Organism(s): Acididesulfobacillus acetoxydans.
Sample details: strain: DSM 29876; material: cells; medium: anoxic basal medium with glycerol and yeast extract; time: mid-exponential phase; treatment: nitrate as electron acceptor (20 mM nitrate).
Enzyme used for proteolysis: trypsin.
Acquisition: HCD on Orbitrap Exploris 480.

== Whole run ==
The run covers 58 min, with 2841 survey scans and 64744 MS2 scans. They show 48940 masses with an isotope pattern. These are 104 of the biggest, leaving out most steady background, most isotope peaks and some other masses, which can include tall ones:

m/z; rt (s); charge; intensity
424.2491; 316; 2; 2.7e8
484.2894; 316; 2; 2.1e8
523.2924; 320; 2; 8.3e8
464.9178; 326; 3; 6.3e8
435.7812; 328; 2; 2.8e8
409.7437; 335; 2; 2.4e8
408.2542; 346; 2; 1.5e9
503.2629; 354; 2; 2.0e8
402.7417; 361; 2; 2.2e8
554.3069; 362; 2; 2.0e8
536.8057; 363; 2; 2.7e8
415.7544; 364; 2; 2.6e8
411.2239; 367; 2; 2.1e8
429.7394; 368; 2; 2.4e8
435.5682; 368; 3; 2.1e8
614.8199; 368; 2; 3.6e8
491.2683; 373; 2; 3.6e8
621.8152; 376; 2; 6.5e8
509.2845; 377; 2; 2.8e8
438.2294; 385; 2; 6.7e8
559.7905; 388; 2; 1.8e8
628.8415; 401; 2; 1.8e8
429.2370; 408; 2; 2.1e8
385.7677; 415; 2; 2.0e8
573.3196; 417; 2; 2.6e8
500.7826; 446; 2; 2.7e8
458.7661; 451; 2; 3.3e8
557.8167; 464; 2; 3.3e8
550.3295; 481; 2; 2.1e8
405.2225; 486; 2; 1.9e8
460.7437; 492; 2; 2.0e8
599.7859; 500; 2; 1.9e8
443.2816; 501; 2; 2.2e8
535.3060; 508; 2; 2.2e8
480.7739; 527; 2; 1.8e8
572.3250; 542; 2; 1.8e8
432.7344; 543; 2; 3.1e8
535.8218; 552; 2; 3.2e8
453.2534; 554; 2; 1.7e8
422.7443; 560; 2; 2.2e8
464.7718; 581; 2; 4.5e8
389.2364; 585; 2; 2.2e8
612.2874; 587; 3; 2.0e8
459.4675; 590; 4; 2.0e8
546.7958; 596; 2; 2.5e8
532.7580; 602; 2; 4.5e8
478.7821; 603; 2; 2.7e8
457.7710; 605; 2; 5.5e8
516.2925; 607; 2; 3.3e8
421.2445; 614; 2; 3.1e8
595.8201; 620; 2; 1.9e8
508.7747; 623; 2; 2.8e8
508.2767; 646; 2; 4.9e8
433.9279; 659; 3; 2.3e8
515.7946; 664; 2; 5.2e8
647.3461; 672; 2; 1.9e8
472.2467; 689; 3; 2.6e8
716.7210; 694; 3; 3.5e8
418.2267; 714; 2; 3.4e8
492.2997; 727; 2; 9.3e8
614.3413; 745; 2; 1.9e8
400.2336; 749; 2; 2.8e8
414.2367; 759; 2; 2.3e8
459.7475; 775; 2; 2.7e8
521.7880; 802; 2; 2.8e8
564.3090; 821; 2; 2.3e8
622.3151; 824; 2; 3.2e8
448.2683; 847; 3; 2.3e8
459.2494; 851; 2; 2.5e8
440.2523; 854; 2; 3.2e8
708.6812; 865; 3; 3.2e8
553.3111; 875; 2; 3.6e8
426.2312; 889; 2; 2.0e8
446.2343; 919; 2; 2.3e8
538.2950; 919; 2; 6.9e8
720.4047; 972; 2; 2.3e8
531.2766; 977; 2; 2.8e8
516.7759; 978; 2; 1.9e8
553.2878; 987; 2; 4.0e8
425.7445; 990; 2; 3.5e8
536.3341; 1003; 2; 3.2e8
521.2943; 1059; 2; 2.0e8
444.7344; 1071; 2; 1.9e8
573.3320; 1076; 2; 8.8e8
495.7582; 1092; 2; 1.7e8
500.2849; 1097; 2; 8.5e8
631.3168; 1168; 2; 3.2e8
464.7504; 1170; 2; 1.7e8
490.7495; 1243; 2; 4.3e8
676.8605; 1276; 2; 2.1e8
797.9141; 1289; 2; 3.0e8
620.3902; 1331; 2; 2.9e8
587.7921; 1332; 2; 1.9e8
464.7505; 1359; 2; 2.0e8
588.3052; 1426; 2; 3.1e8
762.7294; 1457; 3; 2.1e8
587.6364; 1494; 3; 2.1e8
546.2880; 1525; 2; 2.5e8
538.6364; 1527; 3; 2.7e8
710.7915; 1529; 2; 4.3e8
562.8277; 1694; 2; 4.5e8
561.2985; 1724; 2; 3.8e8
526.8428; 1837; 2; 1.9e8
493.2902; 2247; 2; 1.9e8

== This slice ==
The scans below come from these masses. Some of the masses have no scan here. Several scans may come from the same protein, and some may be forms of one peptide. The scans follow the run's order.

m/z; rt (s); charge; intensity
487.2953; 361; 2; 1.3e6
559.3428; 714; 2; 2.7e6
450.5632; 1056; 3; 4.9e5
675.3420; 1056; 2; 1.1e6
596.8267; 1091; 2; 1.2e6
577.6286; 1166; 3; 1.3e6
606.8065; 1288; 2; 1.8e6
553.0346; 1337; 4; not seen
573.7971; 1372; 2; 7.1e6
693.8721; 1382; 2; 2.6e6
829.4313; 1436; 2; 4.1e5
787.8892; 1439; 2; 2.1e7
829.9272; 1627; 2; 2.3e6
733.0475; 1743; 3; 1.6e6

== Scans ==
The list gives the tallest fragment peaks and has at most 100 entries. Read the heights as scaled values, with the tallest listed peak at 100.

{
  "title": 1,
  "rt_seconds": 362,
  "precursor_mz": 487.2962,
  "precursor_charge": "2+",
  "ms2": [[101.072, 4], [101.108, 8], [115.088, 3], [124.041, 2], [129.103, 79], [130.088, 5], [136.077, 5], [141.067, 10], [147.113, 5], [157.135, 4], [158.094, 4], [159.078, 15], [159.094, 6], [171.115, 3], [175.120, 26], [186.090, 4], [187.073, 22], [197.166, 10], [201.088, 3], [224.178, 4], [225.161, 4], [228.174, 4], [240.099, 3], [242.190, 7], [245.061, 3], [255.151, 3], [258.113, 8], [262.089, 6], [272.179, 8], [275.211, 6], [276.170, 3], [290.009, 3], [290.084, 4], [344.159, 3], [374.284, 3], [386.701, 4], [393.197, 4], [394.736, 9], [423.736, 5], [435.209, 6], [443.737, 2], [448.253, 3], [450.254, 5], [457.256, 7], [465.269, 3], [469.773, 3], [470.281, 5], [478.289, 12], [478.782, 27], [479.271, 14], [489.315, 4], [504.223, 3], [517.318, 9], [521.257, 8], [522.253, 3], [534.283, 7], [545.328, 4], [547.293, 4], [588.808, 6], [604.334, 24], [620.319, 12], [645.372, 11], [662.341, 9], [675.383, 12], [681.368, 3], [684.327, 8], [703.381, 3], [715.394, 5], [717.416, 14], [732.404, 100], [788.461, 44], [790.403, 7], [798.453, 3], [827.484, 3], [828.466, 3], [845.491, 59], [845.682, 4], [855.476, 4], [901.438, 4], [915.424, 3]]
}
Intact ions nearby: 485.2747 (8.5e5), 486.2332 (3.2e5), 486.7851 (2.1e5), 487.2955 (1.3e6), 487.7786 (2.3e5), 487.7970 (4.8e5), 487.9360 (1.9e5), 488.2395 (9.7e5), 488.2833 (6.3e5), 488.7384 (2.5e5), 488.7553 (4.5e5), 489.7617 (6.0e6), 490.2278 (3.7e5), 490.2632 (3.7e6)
Peak annotations:
175.120  y1 +R
276.170  y2 +T
517.318  y4 +QI
645.372  y5 +Q
732.404  y6 +S
845.491  y7 +L
242.190  b2 +KL
158.094  y1-NH3
827.484  y7-H2O
828.466  y7-NH3
224.178  b2-H2O
225.161  b2-NH3
101.108  a1
478.289  precursor-H2O++
478.782  precursor-NH3++
344.159  internal SQQ
101.072  Imm-Q
Call: KLSQQITR (99%)

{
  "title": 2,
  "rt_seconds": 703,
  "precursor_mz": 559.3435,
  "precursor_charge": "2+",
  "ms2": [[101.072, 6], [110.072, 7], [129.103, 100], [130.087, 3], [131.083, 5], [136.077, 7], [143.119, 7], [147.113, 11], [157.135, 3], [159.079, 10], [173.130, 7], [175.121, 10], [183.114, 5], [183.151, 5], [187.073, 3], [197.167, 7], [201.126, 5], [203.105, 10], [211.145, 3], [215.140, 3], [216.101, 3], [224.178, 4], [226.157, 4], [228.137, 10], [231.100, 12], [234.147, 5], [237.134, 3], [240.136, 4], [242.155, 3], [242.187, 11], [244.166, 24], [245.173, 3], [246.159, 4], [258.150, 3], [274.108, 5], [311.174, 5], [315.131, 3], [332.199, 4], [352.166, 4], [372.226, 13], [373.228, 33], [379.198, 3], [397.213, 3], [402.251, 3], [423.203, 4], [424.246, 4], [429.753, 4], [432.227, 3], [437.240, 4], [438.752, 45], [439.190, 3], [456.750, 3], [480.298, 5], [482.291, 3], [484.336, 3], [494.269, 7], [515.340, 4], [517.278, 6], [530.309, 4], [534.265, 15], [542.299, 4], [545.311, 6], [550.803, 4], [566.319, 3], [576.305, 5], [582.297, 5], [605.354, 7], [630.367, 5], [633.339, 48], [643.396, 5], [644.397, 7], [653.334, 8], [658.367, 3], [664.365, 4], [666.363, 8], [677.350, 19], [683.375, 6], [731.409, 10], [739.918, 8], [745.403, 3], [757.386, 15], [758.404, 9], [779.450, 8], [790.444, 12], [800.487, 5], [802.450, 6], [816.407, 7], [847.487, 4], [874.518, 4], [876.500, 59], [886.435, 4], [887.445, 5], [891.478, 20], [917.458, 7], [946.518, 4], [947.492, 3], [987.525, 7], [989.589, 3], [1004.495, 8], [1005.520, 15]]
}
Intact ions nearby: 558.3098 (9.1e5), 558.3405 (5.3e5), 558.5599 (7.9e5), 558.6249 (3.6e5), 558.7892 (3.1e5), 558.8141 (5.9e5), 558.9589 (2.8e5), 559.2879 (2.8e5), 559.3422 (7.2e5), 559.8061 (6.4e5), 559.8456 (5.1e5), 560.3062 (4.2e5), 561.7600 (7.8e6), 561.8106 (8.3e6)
Peak annotations:
147.113  y1 +K
244.166  y2 +P
480.298  y4 +HV
666.363  y6 +AD
779.450  y7 +L
876.500  y8 +P
438.752  y8++
989.589  y9 +I
242.187  b2 +KI
874.518  b8
129.103  y1-H2O
130.087  y1-NH3
226.157  y2-H2O
429.753  y8-H2O++
224.178  b2-H2O
352.166  internal DHV
397.213  internal PLAD
423.203  internal ADHV
633.339  internal PLADHV
110.072  Imm-H
Call: KIPLADHVPK (99%)

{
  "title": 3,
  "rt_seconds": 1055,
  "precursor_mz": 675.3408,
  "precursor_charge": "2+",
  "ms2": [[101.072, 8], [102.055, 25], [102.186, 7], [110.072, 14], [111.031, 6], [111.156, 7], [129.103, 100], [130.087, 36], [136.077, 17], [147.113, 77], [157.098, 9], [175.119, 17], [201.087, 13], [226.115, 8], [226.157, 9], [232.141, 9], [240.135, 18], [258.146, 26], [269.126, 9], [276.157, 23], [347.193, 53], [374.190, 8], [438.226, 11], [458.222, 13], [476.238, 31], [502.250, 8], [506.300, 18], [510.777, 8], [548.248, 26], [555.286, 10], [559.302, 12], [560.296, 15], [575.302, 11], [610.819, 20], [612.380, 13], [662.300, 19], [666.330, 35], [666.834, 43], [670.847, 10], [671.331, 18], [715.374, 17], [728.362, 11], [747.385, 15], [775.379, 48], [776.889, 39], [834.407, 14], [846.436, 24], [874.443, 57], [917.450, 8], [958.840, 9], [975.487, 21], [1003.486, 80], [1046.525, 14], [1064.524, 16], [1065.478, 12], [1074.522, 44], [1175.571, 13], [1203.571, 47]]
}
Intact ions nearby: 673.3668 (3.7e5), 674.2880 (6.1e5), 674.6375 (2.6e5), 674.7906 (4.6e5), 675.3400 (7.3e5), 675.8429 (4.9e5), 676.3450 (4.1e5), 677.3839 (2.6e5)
Peak annotations:
147.113  y1 +K
276.157  y2 +E
347.193  y3 +A
476.238  y4 +E
575.302  y5 +V
917.450  y8 +DNL
1064.524  y9 +F
610.819  y10++ +R
548.248  b4
662.300  b5 +N
775.379  b6 +L
874.443  b7 +V
1003.486  b8 +E
502.250  b8++
1074.522  b9 +A
1203.571  b10 +E
129.103  y1-H2O
130.087  y1-NH3
258.146  y2-H2O
458.222  y4-H2O
1046.525  y9-H2O
269.126  b2-NH3
102.055  a1
747.385  a6
975.487  a8
1175.571  a10
666.330  precursor-H2O++
666.834  precursor-NH3++
201.087  internal EA
Call: ERFDNLVEAEK (99%)

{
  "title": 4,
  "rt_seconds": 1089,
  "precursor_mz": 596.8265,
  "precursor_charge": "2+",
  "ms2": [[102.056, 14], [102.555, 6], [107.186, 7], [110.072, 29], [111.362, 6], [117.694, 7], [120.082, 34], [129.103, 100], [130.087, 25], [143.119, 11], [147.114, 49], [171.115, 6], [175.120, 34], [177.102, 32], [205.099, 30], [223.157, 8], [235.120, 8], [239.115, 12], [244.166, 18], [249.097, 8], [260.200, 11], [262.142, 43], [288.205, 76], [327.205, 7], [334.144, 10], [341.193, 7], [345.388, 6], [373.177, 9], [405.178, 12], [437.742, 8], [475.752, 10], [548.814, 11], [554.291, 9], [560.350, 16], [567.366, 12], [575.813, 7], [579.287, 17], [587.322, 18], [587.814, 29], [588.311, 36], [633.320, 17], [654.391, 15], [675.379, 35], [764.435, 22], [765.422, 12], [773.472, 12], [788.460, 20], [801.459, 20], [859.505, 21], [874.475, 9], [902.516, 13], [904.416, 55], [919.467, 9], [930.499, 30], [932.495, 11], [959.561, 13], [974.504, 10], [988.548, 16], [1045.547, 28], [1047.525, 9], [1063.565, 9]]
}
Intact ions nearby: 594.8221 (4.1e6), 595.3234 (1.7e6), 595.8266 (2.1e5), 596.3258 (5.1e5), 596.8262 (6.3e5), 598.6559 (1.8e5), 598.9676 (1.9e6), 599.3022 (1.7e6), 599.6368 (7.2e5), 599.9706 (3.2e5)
Peak annotations:
147.114  y1 +K
560.350  y5
675.379  y6 +D
788.460  y7 +L
859.505  y8 +A
988.548  y9 +E
205.099  b2 +GF
334.144  b3 +E
405.178  b4 +A
129.103  y1-H2O
130.087  y1-NH3
177.102  a2
587.814  precursor-H2O++
588.311  precursor-NH3++
373.177  internal LDSG
102.056  Imm-E
120.082  Imm-F
Call: GFEALDSGLRK (99%)

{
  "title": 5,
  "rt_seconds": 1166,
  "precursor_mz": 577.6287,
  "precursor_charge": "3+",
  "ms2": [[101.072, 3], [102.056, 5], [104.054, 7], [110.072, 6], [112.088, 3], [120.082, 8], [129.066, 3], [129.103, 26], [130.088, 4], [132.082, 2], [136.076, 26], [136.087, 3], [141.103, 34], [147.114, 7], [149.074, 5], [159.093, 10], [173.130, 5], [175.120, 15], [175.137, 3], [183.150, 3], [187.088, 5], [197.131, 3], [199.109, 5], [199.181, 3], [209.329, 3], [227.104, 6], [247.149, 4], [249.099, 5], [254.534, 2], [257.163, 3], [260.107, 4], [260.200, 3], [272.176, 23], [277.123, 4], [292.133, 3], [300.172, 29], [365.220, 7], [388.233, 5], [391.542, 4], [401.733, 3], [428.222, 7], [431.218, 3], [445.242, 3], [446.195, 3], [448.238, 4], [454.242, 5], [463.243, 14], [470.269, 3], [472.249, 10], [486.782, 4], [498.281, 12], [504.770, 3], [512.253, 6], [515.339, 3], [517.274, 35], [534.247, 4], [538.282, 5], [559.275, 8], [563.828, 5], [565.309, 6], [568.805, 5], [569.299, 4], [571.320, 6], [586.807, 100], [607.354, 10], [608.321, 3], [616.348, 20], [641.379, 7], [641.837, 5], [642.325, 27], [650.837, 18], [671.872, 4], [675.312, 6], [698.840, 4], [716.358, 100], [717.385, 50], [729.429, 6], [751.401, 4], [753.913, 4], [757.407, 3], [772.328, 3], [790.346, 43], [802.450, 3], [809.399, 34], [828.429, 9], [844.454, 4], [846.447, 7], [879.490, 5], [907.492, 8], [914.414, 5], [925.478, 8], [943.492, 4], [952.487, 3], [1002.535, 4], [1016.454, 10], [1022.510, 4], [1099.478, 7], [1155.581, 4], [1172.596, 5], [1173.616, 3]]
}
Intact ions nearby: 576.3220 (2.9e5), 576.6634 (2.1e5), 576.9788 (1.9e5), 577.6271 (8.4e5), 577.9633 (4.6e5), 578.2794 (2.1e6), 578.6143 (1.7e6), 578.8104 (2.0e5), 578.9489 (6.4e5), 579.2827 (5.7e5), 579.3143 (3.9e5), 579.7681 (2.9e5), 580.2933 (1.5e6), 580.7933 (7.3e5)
Peak annotations:
175.120  y1 +R
515.339  y4 +AIR
802.450  y7 +SAE
401.733  y7++
538.282  y10++ +GSE
1172.596  y11 +P
586.807  y11++
650.837  y12++ +Q
716.358  y13++ +M
809.399  y14++ +W
300.172  b2 +IW
431.218  b3 +M
559.275  b4 +Q
1016.454  b9
1155.581  y11-NH3
641.837  y12-H2O++
642.325  y12-NH3++
272.176  a2
260.107  internal MQ
101.072  Imm-Q
102.056  Imm-E
104.054  Imm-M
112.088  Imm-R-NH3
159.093  Imm-W
Call: IWMQPGSESAEAIRR (99%)
Likely interfering peptide: KYGYYDPETVENVR [z=3] - y3 388.233, b4 512.253, y4 517.274, y5 616.348, b5 675.312, b6 790.346, y8 943.492

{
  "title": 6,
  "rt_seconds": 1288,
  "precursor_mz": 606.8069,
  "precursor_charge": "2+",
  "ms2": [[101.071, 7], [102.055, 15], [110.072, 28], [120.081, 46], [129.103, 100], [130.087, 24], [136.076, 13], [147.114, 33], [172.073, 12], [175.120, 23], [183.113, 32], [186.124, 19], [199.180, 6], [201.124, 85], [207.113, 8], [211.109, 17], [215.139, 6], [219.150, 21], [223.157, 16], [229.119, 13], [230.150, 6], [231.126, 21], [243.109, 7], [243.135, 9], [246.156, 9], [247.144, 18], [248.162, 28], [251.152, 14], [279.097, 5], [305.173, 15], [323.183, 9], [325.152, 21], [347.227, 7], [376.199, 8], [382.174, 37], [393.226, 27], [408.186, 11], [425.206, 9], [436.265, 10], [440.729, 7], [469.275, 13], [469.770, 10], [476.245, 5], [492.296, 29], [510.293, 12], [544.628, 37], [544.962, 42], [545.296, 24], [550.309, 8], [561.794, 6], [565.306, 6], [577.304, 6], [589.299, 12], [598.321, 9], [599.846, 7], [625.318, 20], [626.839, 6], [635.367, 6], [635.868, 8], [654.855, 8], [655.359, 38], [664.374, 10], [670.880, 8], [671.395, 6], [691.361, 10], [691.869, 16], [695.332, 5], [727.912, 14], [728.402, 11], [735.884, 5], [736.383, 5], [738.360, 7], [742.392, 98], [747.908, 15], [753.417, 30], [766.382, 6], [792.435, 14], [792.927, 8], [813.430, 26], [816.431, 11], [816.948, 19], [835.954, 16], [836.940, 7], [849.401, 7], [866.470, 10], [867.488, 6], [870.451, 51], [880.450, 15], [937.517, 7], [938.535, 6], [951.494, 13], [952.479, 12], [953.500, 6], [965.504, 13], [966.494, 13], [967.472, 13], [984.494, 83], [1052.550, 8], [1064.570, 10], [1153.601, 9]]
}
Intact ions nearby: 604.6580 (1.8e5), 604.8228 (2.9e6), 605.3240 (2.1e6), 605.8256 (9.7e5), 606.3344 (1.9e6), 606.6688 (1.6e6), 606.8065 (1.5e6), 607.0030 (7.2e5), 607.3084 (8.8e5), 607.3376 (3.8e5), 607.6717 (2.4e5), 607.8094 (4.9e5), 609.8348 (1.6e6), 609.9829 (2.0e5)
Peak annotations:
175.120  y1 +R
246.156  y2 +A
393.226  y3 +F
492.296  y4 +V
655.359  y5 +Y
742.392  y6 +S
813.430  y7 +A
870.451  y8 +G
984.494  y9 +N
229.119  b2 +EV
376.199  y3-NH3
967.472  y9-NH3
211.109  b2-H2O
325.152  b3-H2O
382.174  b4-H2O
102.055  a1
201.124  a2
243.109  internal NGA
120.081  Imm-F
136.076  Imm-Y
Call: EVNGASYVFAR (99%)
Likely interfering peptide: GKHIEVTDALKDYVTK [z=3] - y1 147.114, b2 186.124, y2 248.162, b3 323.183, y4 510.293, y5 625.318, y6 753.417, b9 951.494

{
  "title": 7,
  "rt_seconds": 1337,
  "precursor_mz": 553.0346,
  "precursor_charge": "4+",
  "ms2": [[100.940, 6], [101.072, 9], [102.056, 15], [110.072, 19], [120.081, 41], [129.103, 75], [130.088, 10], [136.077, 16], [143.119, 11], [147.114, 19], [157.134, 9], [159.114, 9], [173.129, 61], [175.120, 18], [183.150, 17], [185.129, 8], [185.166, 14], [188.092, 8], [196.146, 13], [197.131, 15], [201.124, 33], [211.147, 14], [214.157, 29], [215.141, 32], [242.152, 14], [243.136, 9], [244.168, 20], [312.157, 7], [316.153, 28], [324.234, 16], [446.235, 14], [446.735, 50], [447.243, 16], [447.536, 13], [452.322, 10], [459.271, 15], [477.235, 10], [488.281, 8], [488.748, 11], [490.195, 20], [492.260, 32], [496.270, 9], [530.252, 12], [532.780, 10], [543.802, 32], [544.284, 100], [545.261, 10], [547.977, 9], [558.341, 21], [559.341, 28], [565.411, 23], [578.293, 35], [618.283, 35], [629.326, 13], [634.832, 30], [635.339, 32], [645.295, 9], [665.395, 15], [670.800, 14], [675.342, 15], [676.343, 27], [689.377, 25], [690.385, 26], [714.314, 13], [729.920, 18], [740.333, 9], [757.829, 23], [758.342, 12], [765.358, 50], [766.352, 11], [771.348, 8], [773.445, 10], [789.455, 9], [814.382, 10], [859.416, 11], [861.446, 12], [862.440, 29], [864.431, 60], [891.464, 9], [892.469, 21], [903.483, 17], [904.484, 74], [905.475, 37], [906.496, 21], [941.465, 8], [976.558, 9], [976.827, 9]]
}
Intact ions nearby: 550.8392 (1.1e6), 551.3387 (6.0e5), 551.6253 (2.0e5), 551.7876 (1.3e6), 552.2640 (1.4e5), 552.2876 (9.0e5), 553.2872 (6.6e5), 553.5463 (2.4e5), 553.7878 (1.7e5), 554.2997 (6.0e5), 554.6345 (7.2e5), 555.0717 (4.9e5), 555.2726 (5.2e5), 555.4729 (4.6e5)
Peak annotations:
175.120  y1 +R
477.235  y7++
634.832  y10++ +ITT
545.261  b4
771.348  b6 +PE
941.465  b8 +AV
578.293  b10++ +IT
101.072  Imm-Q
102.056  Imm-E
110.072  Imm-H
136.077  Imm-Y
635.339  y10++ iso1
Call: YMHLPEAVITTPMREHQR (90%)

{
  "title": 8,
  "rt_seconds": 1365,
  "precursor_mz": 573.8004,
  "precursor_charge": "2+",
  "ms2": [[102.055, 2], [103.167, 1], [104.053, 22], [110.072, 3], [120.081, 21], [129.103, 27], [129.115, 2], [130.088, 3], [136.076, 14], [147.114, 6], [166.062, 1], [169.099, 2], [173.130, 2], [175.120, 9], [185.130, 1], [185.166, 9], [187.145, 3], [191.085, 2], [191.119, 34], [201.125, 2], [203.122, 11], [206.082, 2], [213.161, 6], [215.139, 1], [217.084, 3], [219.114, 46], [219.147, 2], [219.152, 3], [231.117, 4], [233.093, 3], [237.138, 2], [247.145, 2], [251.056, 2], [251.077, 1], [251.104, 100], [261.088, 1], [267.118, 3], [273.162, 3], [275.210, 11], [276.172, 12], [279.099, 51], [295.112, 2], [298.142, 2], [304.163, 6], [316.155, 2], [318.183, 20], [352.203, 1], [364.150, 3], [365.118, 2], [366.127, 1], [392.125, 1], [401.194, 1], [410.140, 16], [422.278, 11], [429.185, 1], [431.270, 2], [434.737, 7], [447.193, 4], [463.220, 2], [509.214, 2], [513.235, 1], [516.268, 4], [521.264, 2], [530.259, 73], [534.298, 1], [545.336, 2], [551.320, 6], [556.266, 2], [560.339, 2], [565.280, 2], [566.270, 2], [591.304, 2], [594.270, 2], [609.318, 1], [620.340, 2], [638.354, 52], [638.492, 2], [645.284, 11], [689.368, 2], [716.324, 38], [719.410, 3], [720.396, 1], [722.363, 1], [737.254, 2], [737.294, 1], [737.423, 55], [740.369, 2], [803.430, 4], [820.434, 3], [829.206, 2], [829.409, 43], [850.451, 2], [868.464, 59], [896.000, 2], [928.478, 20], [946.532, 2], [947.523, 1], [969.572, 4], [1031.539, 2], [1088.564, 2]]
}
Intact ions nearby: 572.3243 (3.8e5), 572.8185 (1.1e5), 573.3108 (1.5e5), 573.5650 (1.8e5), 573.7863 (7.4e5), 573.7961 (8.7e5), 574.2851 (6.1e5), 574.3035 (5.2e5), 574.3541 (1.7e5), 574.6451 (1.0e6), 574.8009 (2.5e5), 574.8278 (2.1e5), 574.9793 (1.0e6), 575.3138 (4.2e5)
Peak annotations:
175.120  y1 +R
304.163  y2 +E
530.259  y4 +PE
645.284  y5 +D
716.324  y6 +A
829.409  y7 +L
928.478  y8 +V
219.114  b2 +AF
318.183  b3 +V
431.270  b4 +L
513.235  y4-NH3
191.119  a2
565.280  precursor-NH3++
102.055  Imm-E
120.081  Imm-F
129.115  Imm-R
Call: AFVLADPEER (99%)

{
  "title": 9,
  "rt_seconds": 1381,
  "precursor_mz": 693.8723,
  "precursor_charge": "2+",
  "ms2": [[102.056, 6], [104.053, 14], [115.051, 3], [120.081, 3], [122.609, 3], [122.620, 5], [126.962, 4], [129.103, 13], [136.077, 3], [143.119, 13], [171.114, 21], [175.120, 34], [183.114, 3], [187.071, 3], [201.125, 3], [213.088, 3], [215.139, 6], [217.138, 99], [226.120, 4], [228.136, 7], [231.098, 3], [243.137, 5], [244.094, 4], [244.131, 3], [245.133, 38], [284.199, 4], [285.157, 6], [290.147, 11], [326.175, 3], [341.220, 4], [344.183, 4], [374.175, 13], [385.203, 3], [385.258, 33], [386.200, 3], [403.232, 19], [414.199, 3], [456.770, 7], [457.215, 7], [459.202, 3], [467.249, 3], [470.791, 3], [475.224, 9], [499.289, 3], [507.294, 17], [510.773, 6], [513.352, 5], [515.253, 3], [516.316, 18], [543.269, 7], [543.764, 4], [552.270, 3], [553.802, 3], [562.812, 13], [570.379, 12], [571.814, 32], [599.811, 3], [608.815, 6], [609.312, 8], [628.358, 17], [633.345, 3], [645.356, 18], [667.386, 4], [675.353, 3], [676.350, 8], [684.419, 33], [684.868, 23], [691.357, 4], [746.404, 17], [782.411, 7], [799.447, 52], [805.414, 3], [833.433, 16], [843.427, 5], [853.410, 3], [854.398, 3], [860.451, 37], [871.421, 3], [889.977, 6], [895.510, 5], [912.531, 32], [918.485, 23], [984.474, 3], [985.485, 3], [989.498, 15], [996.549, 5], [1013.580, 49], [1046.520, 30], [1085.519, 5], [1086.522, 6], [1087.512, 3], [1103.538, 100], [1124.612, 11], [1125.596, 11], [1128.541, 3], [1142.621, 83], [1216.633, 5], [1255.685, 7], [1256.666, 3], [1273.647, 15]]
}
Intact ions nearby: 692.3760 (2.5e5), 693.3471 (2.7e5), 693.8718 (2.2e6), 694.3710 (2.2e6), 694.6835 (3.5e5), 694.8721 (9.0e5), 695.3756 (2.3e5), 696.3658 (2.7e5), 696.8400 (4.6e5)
Peak annotations:
175.120  y1 +R
290.147  y2 +D
403.232  y3 +I
516.316  y4 +I
645.356  y5 +E
746.404  y6 +T
860.451  y7 +N
989.498  y8 +E
1046.520  y9 +G
1103.538  y10 +G
552.270  y10++
1216.633  y11 +L
608.815  y11++
1273.647  y12 +G
171.114  b2 +LG
284.199  b3 +L
341.220  b4 +G
871.421  b9
499.289  y4-NH3
843.427  y7-NH3
515.253  y9-NH3++
1085.519  y10-H2O
1086.522  y10-NH3
543.269  y10-H2O++
543.764  y10-NH3++
599.811  y11-H2O++
853.410  b9-H2O
854.398  b9-NH3
143.119  a2
684.868  precursor-H2O++
228.136  internal GLG
244.094  internal GGE
285.157  internal GLGG
326.175  internal TEI-H2O
344.183  internal TEI
102.056  Imm-E
609.312  y11++ iso1
Call: LGLGGENTEIIDR (99%)

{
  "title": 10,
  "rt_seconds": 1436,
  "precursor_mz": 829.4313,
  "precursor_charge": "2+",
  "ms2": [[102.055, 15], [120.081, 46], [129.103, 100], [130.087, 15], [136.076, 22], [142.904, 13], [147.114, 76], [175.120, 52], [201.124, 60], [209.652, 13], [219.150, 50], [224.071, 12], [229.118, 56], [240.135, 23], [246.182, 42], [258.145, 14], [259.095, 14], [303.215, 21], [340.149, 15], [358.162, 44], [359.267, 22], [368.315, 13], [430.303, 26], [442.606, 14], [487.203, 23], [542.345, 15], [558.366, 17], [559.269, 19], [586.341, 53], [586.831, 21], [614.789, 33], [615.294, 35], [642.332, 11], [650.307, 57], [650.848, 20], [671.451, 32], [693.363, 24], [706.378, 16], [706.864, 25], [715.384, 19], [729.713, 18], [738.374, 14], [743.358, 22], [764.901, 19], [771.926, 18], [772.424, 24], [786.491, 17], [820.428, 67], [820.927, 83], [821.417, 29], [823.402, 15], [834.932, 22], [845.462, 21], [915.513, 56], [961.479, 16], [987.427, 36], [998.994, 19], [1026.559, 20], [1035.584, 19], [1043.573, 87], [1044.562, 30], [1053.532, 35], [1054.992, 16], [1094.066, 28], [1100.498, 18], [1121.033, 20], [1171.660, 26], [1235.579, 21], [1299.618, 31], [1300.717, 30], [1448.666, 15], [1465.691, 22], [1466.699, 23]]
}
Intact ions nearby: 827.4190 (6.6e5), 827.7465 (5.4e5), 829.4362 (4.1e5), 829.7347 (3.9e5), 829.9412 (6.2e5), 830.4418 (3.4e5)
Peak annotations:
147.114  y1 +K
246.182  y2 +V
359.267  y3 +L
430.303  y4 +A
558.366  y5 +Q
671.451  y6 +L
915.513  y8 +ED
1043.573  y9 +Q
1171.660  y10 +K
586.341  y10++
1300.717  y11 +E
650.848  y11++
715.384  y12++ +E
771.926  y13++ +L
229.118  b2 +DL
358.162  b3 +E
487.203  b4 +E
615.294  b5 +K
743.358  b6 +Q
987.427  b8 +ED
1100.498  b9 +L
614.789  b10++ +Q
1299.618  b11 +A
650.307  b11++
129.103  y1-H2O
130.087  y1-NH3
1026.559  y9-NH3
706.378  y12-H2O++
706.864  y12-NH3++
340.149  b3-H2O
201.124  a2
820.428  precursor-H2O++
820.927  precursor-NH3++
240.135  internal EK-H2O
258.145  internal EK
259.095  internal EE
102.055  Imm-E
772.424  y13++ iso1
Call: DLEEKQEDLQALVK (90%)

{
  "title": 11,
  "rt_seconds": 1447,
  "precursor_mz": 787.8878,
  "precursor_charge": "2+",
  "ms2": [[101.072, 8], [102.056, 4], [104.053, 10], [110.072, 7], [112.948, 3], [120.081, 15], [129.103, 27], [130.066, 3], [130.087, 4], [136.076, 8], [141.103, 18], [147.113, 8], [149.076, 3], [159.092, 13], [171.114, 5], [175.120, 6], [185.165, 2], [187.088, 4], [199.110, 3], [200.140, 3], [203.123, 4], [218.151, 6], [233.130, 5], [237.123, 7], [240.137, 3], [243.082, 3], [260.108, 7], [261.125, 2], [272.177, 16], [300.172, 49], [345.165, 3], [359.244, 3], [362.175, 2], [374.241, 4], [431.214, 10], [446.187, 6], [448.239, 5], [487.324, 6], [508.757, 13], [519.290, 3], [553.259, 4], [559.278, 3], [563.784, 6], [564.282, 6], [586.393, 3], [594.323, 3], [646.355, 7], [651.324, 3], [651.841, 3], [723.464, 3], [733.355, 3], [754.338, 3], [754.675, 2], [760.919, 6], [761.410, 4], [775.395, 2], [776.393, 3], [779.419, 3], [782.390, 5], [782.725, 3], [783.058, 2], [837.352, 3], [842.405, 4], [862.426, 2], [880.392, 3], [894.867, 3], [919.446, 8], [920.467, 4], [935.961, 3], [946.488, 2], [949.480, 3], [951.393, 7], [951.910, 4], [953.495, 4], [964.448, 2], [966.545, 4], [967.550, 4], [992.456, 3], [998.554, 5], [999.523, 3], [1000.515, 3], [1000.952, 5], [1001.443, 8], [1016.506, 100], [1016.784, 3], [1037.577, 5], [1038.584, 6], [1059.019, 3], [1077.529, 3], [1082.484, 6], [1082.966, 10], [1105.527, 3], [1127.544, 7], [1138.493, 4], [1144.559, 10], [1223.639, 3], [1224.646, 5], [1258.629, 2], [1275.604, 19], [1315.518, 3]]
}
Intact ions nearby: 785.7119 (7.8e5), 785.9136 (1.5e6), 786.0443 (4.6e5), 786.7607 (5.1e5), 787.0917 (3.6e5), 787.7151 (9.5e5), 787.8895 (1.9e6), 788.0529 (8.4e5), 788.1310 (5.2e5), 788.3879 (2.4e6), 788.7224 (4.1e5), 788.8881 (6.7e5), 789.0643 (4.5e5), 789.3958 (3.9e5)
Compared with scan 5, this peptide measures about 156.10 Da lighter. Shared peaks include scan 5's b2, b3, b4 and y1. Shifted by that mass, divided by the ion's charge: scan 5's y4 to 359.244 (y3 here), y7 to 646.355 (y6 here), y11 to 1016.506 (y10 here), y11++ to 508.757 (y10++ here).
Peak annotations:
175.120  y1 +R
359.244  y3 +AI
646.355  y6 +SAE
775.395  y7 +E
862.426  y8 +S
919.446  y9 +G
1016.506  y10 +P
508.757  y10++
1144.559  y11 +Q
1275.604  y12 +M
300.172  b2 +IW
431.214  b3 +M
559.278  b4 +Q
1127.544  y11-NH3
563.784  y11-H2O++
272.177  a2
260.108  internal MQ
446.187  internal WMQ
101.072  Imm-Q
102.056  Imm-E
104.053  Imm-M
159.092  Imm-W
564.282  y11-H2O++ iso1
Call: IWMQPGSESAEAIR (99%)
Likely interfering peptide: FSEKNESGMQWADQHVIGVAK [z=3] - y1 147.113, y2 218.151, y4 374.241, y5 487.324, y6 586.393, y9 966.545, y10 1037.577, b10 1138.493

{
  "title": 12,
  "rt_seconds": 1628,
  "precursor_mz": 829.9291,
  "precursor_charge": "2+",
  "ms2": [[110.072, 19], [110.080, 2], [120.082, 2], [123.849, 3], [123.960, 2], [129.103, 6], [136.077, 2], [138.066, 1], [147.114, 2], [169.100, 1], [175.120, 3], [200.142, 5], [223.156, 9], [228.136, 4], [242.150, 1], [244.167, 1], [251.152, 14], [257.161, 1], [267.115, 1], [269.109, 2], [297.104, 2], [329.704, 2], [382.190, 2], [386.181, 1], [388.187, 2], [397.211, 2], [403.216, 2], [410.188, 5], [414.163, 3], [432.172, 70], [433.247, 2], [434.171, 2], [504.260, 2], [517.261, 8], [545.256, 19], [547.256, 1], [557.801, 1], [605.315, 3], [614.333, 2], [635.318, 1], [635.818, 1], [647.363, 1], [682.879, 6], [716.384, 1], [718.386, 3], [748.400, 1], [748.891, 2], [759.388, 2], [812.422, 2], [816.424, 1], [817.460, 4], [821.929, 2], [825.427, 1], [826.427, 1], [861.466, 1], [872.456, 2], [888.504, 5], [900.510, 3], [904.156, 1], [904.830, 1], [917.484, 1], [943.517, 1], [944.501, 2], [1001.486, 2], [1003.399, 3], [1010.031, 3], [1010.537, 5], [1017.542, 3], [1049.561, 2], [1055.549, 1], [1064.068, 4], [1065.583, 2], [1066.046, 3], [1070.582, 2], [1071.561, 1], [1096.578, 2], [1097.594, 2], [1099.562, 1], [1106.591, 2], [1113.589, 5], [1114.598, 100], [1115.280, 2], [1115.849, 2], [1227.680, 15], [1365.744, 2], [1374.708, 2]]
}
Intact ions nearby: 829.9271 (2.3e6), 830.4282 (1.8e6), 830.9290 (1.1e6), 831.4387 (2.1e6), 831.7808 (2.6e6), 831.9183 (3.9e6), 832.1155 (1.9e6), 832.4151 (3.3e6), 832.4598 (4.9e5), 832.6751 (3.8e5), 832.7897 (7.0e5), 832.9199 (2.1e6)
Peak annotations:
175.120  y1 +R
403.216  y3 +PM
504.260  y4 +T
605.315  y5 +T
718.386  y6 +I
817.460  y7 +V
888.504  y8 +A
1017.542  y9 +E
1114.598  y10 +P
557.801  y10++
1227.680  y11 +L
614.333  y11++
682.879  y12++ +H
748.400  y13++ +M
432.172  b3 +YMH
545.256  b4 +L
386.181  y3-NH3
1096.578  y10-H2O
414.163  b3-H2O
267.115  a2
517.261  a4
223.156  internal HL-CO
251.152  internal HL
269.109  internal MH
382.190  internal MHL
397.211  internal PEAV
110.072  Imm-H
136.077  Imm-Y
Call: YMHLPEAVITTPMR (99%)

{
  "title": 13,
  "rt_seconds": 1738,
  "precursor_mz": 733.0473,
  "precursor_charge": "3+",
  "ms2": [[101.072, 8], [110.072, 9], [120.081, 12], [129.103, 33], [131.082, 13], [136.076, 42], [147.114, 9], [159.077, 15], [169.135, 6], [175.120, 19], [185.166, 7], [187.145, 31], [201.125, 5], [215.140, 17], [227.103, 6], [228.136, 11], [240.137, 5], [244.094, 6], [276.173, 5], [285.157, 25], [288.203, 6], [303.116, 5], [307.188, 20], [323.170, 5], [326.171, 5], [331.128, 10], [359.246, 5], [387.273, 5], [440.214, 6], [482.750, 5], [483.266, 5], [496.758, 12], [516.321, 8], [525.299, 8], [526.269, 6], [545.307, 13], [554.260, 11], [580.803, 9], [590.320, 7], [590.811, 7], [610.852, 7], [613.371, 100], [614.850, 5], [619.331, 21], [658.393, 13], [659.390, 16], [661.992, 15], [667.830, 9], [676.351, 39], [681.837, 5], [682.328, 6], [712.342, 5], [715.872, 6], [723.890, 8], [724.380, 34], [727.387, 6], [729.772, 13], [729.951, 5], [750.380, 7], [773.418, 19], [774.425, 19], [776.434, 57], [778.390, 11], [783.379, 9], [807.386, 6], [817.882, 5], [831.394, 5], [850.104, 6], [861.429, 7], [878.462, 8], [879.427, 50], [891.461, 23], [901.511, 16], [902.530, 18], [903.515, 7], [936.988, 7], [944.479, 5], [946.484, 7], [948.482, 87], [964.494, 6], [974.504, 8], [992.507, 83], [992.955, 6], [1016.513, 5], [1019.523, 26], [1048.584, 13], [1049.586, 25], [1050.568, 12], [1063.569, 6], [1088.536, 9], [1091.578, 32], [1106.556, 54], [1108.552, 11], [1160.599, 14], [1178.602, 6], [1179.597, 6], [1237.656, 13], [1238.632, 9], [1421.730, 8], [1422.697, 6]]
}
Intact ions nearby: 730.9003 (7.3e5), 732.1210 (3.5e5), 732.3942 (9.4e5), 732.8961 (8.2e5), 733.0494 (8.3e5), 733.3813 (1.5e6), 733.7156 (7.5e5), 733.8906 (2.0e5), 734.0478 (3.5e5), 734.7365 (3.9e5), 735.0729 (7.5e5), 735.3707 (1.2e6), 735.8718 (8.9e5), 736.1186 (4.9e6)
Peak annotations:
175.120  y1 +R
288.203  y2 +L
387.273  y3 +V
516.321  y4 +E
613.371  y5 +P
307.188  y5++
776.434  y6 +Y
891.461  y7 +D
948.482  y8 +G
1019.523  y9 +A
1106.556  y10 +S
724.380  y13++ +ELV
215.140  b2 +TL
554.260  b5 +SDH
750.380  b7 +PV
879.427  b8 +E
440.214  b8++
992.507  b9 +L
496.758  b9++
1091.578  b10 +V
1178.602  b11 +S
1088.536  y10-H2O
715.872  y13-NH3++
974.504  b9-H2O
1160.599  b11-H2O
580.803  b11-H2O++
187.145  a2
131.082  internal SA-CO
159.077  internal SA
201.125  internal LS
227.103  internal PE
244.094  internal AGD
326.171  internal PVE
331.128  internal SAGD
110.072  Imm-H
136.076  Imm-Y
1179.597  b11 iso1
Call: TLSDHPVELVSAGDYPEVLR (99%)
Likely interfering peptide: INGMFKDIGEALR [z=2] - b2 228.136, b3 285.157, y5 545.307, y6 658.393, y7 773.418, y8 901.511, y9 1048.584

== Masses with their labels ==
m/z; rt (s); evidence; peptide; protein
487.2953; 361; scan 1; KLSQQITR; Protein-Npi-phosphohistidine-sugar phosphotransferase (A0A8S0WA05)
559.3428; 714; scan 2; KIPLADHVPK; glyS
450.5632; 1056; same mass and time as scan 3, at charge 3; ERFDNLVEAEK; glyS
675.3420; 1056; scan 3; ERFDNLVEAEK; glyS
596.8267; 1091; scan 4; GFEALDSGLRK; glyS
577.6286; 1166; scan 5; IWMQPGSESAEAIRR; CoA binding domain protein (A0A8S0Y2W5)
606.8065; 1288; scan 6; EVNGASYVFAR; glyS
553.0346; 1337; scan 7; YMHLPEAVITTPMREHQR; glyS
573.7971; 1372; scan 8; AFVLADPEER; glyS
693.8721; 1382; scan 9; LGLGGENTEIIDR; glyS
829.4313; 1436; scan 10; DLEEKQEDLQALVK; glyS
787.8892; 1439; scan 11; IWMQPGSESAEAIR; CoA binding domain protein (A0A8S0Y2W5)
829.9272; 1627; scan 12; YMHLPEAVITTPMR; glyS
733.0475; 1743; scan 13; TLSDHPVELVSAGDYPEVLR; glyS

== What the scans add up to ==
- Scans 2, 3, 4, 6, 7, 8, 9, 10, 12 and 13: 10 peptides of Glycine--tRNA ligase beta subunit (glyS, A0A8S0VYY1). These scans cover residues 59-72, 108-118, 190-209, 211-220, 267-284, 337-346, 377-389, 511-521 and 629-639 of its 700 residues.
- Scans 5 and 11: 2 peptides of CoA binding domain protein (DEACI_1961, A0A8S0Y2W5). These scans cover residues 94-108 of its 132 residues.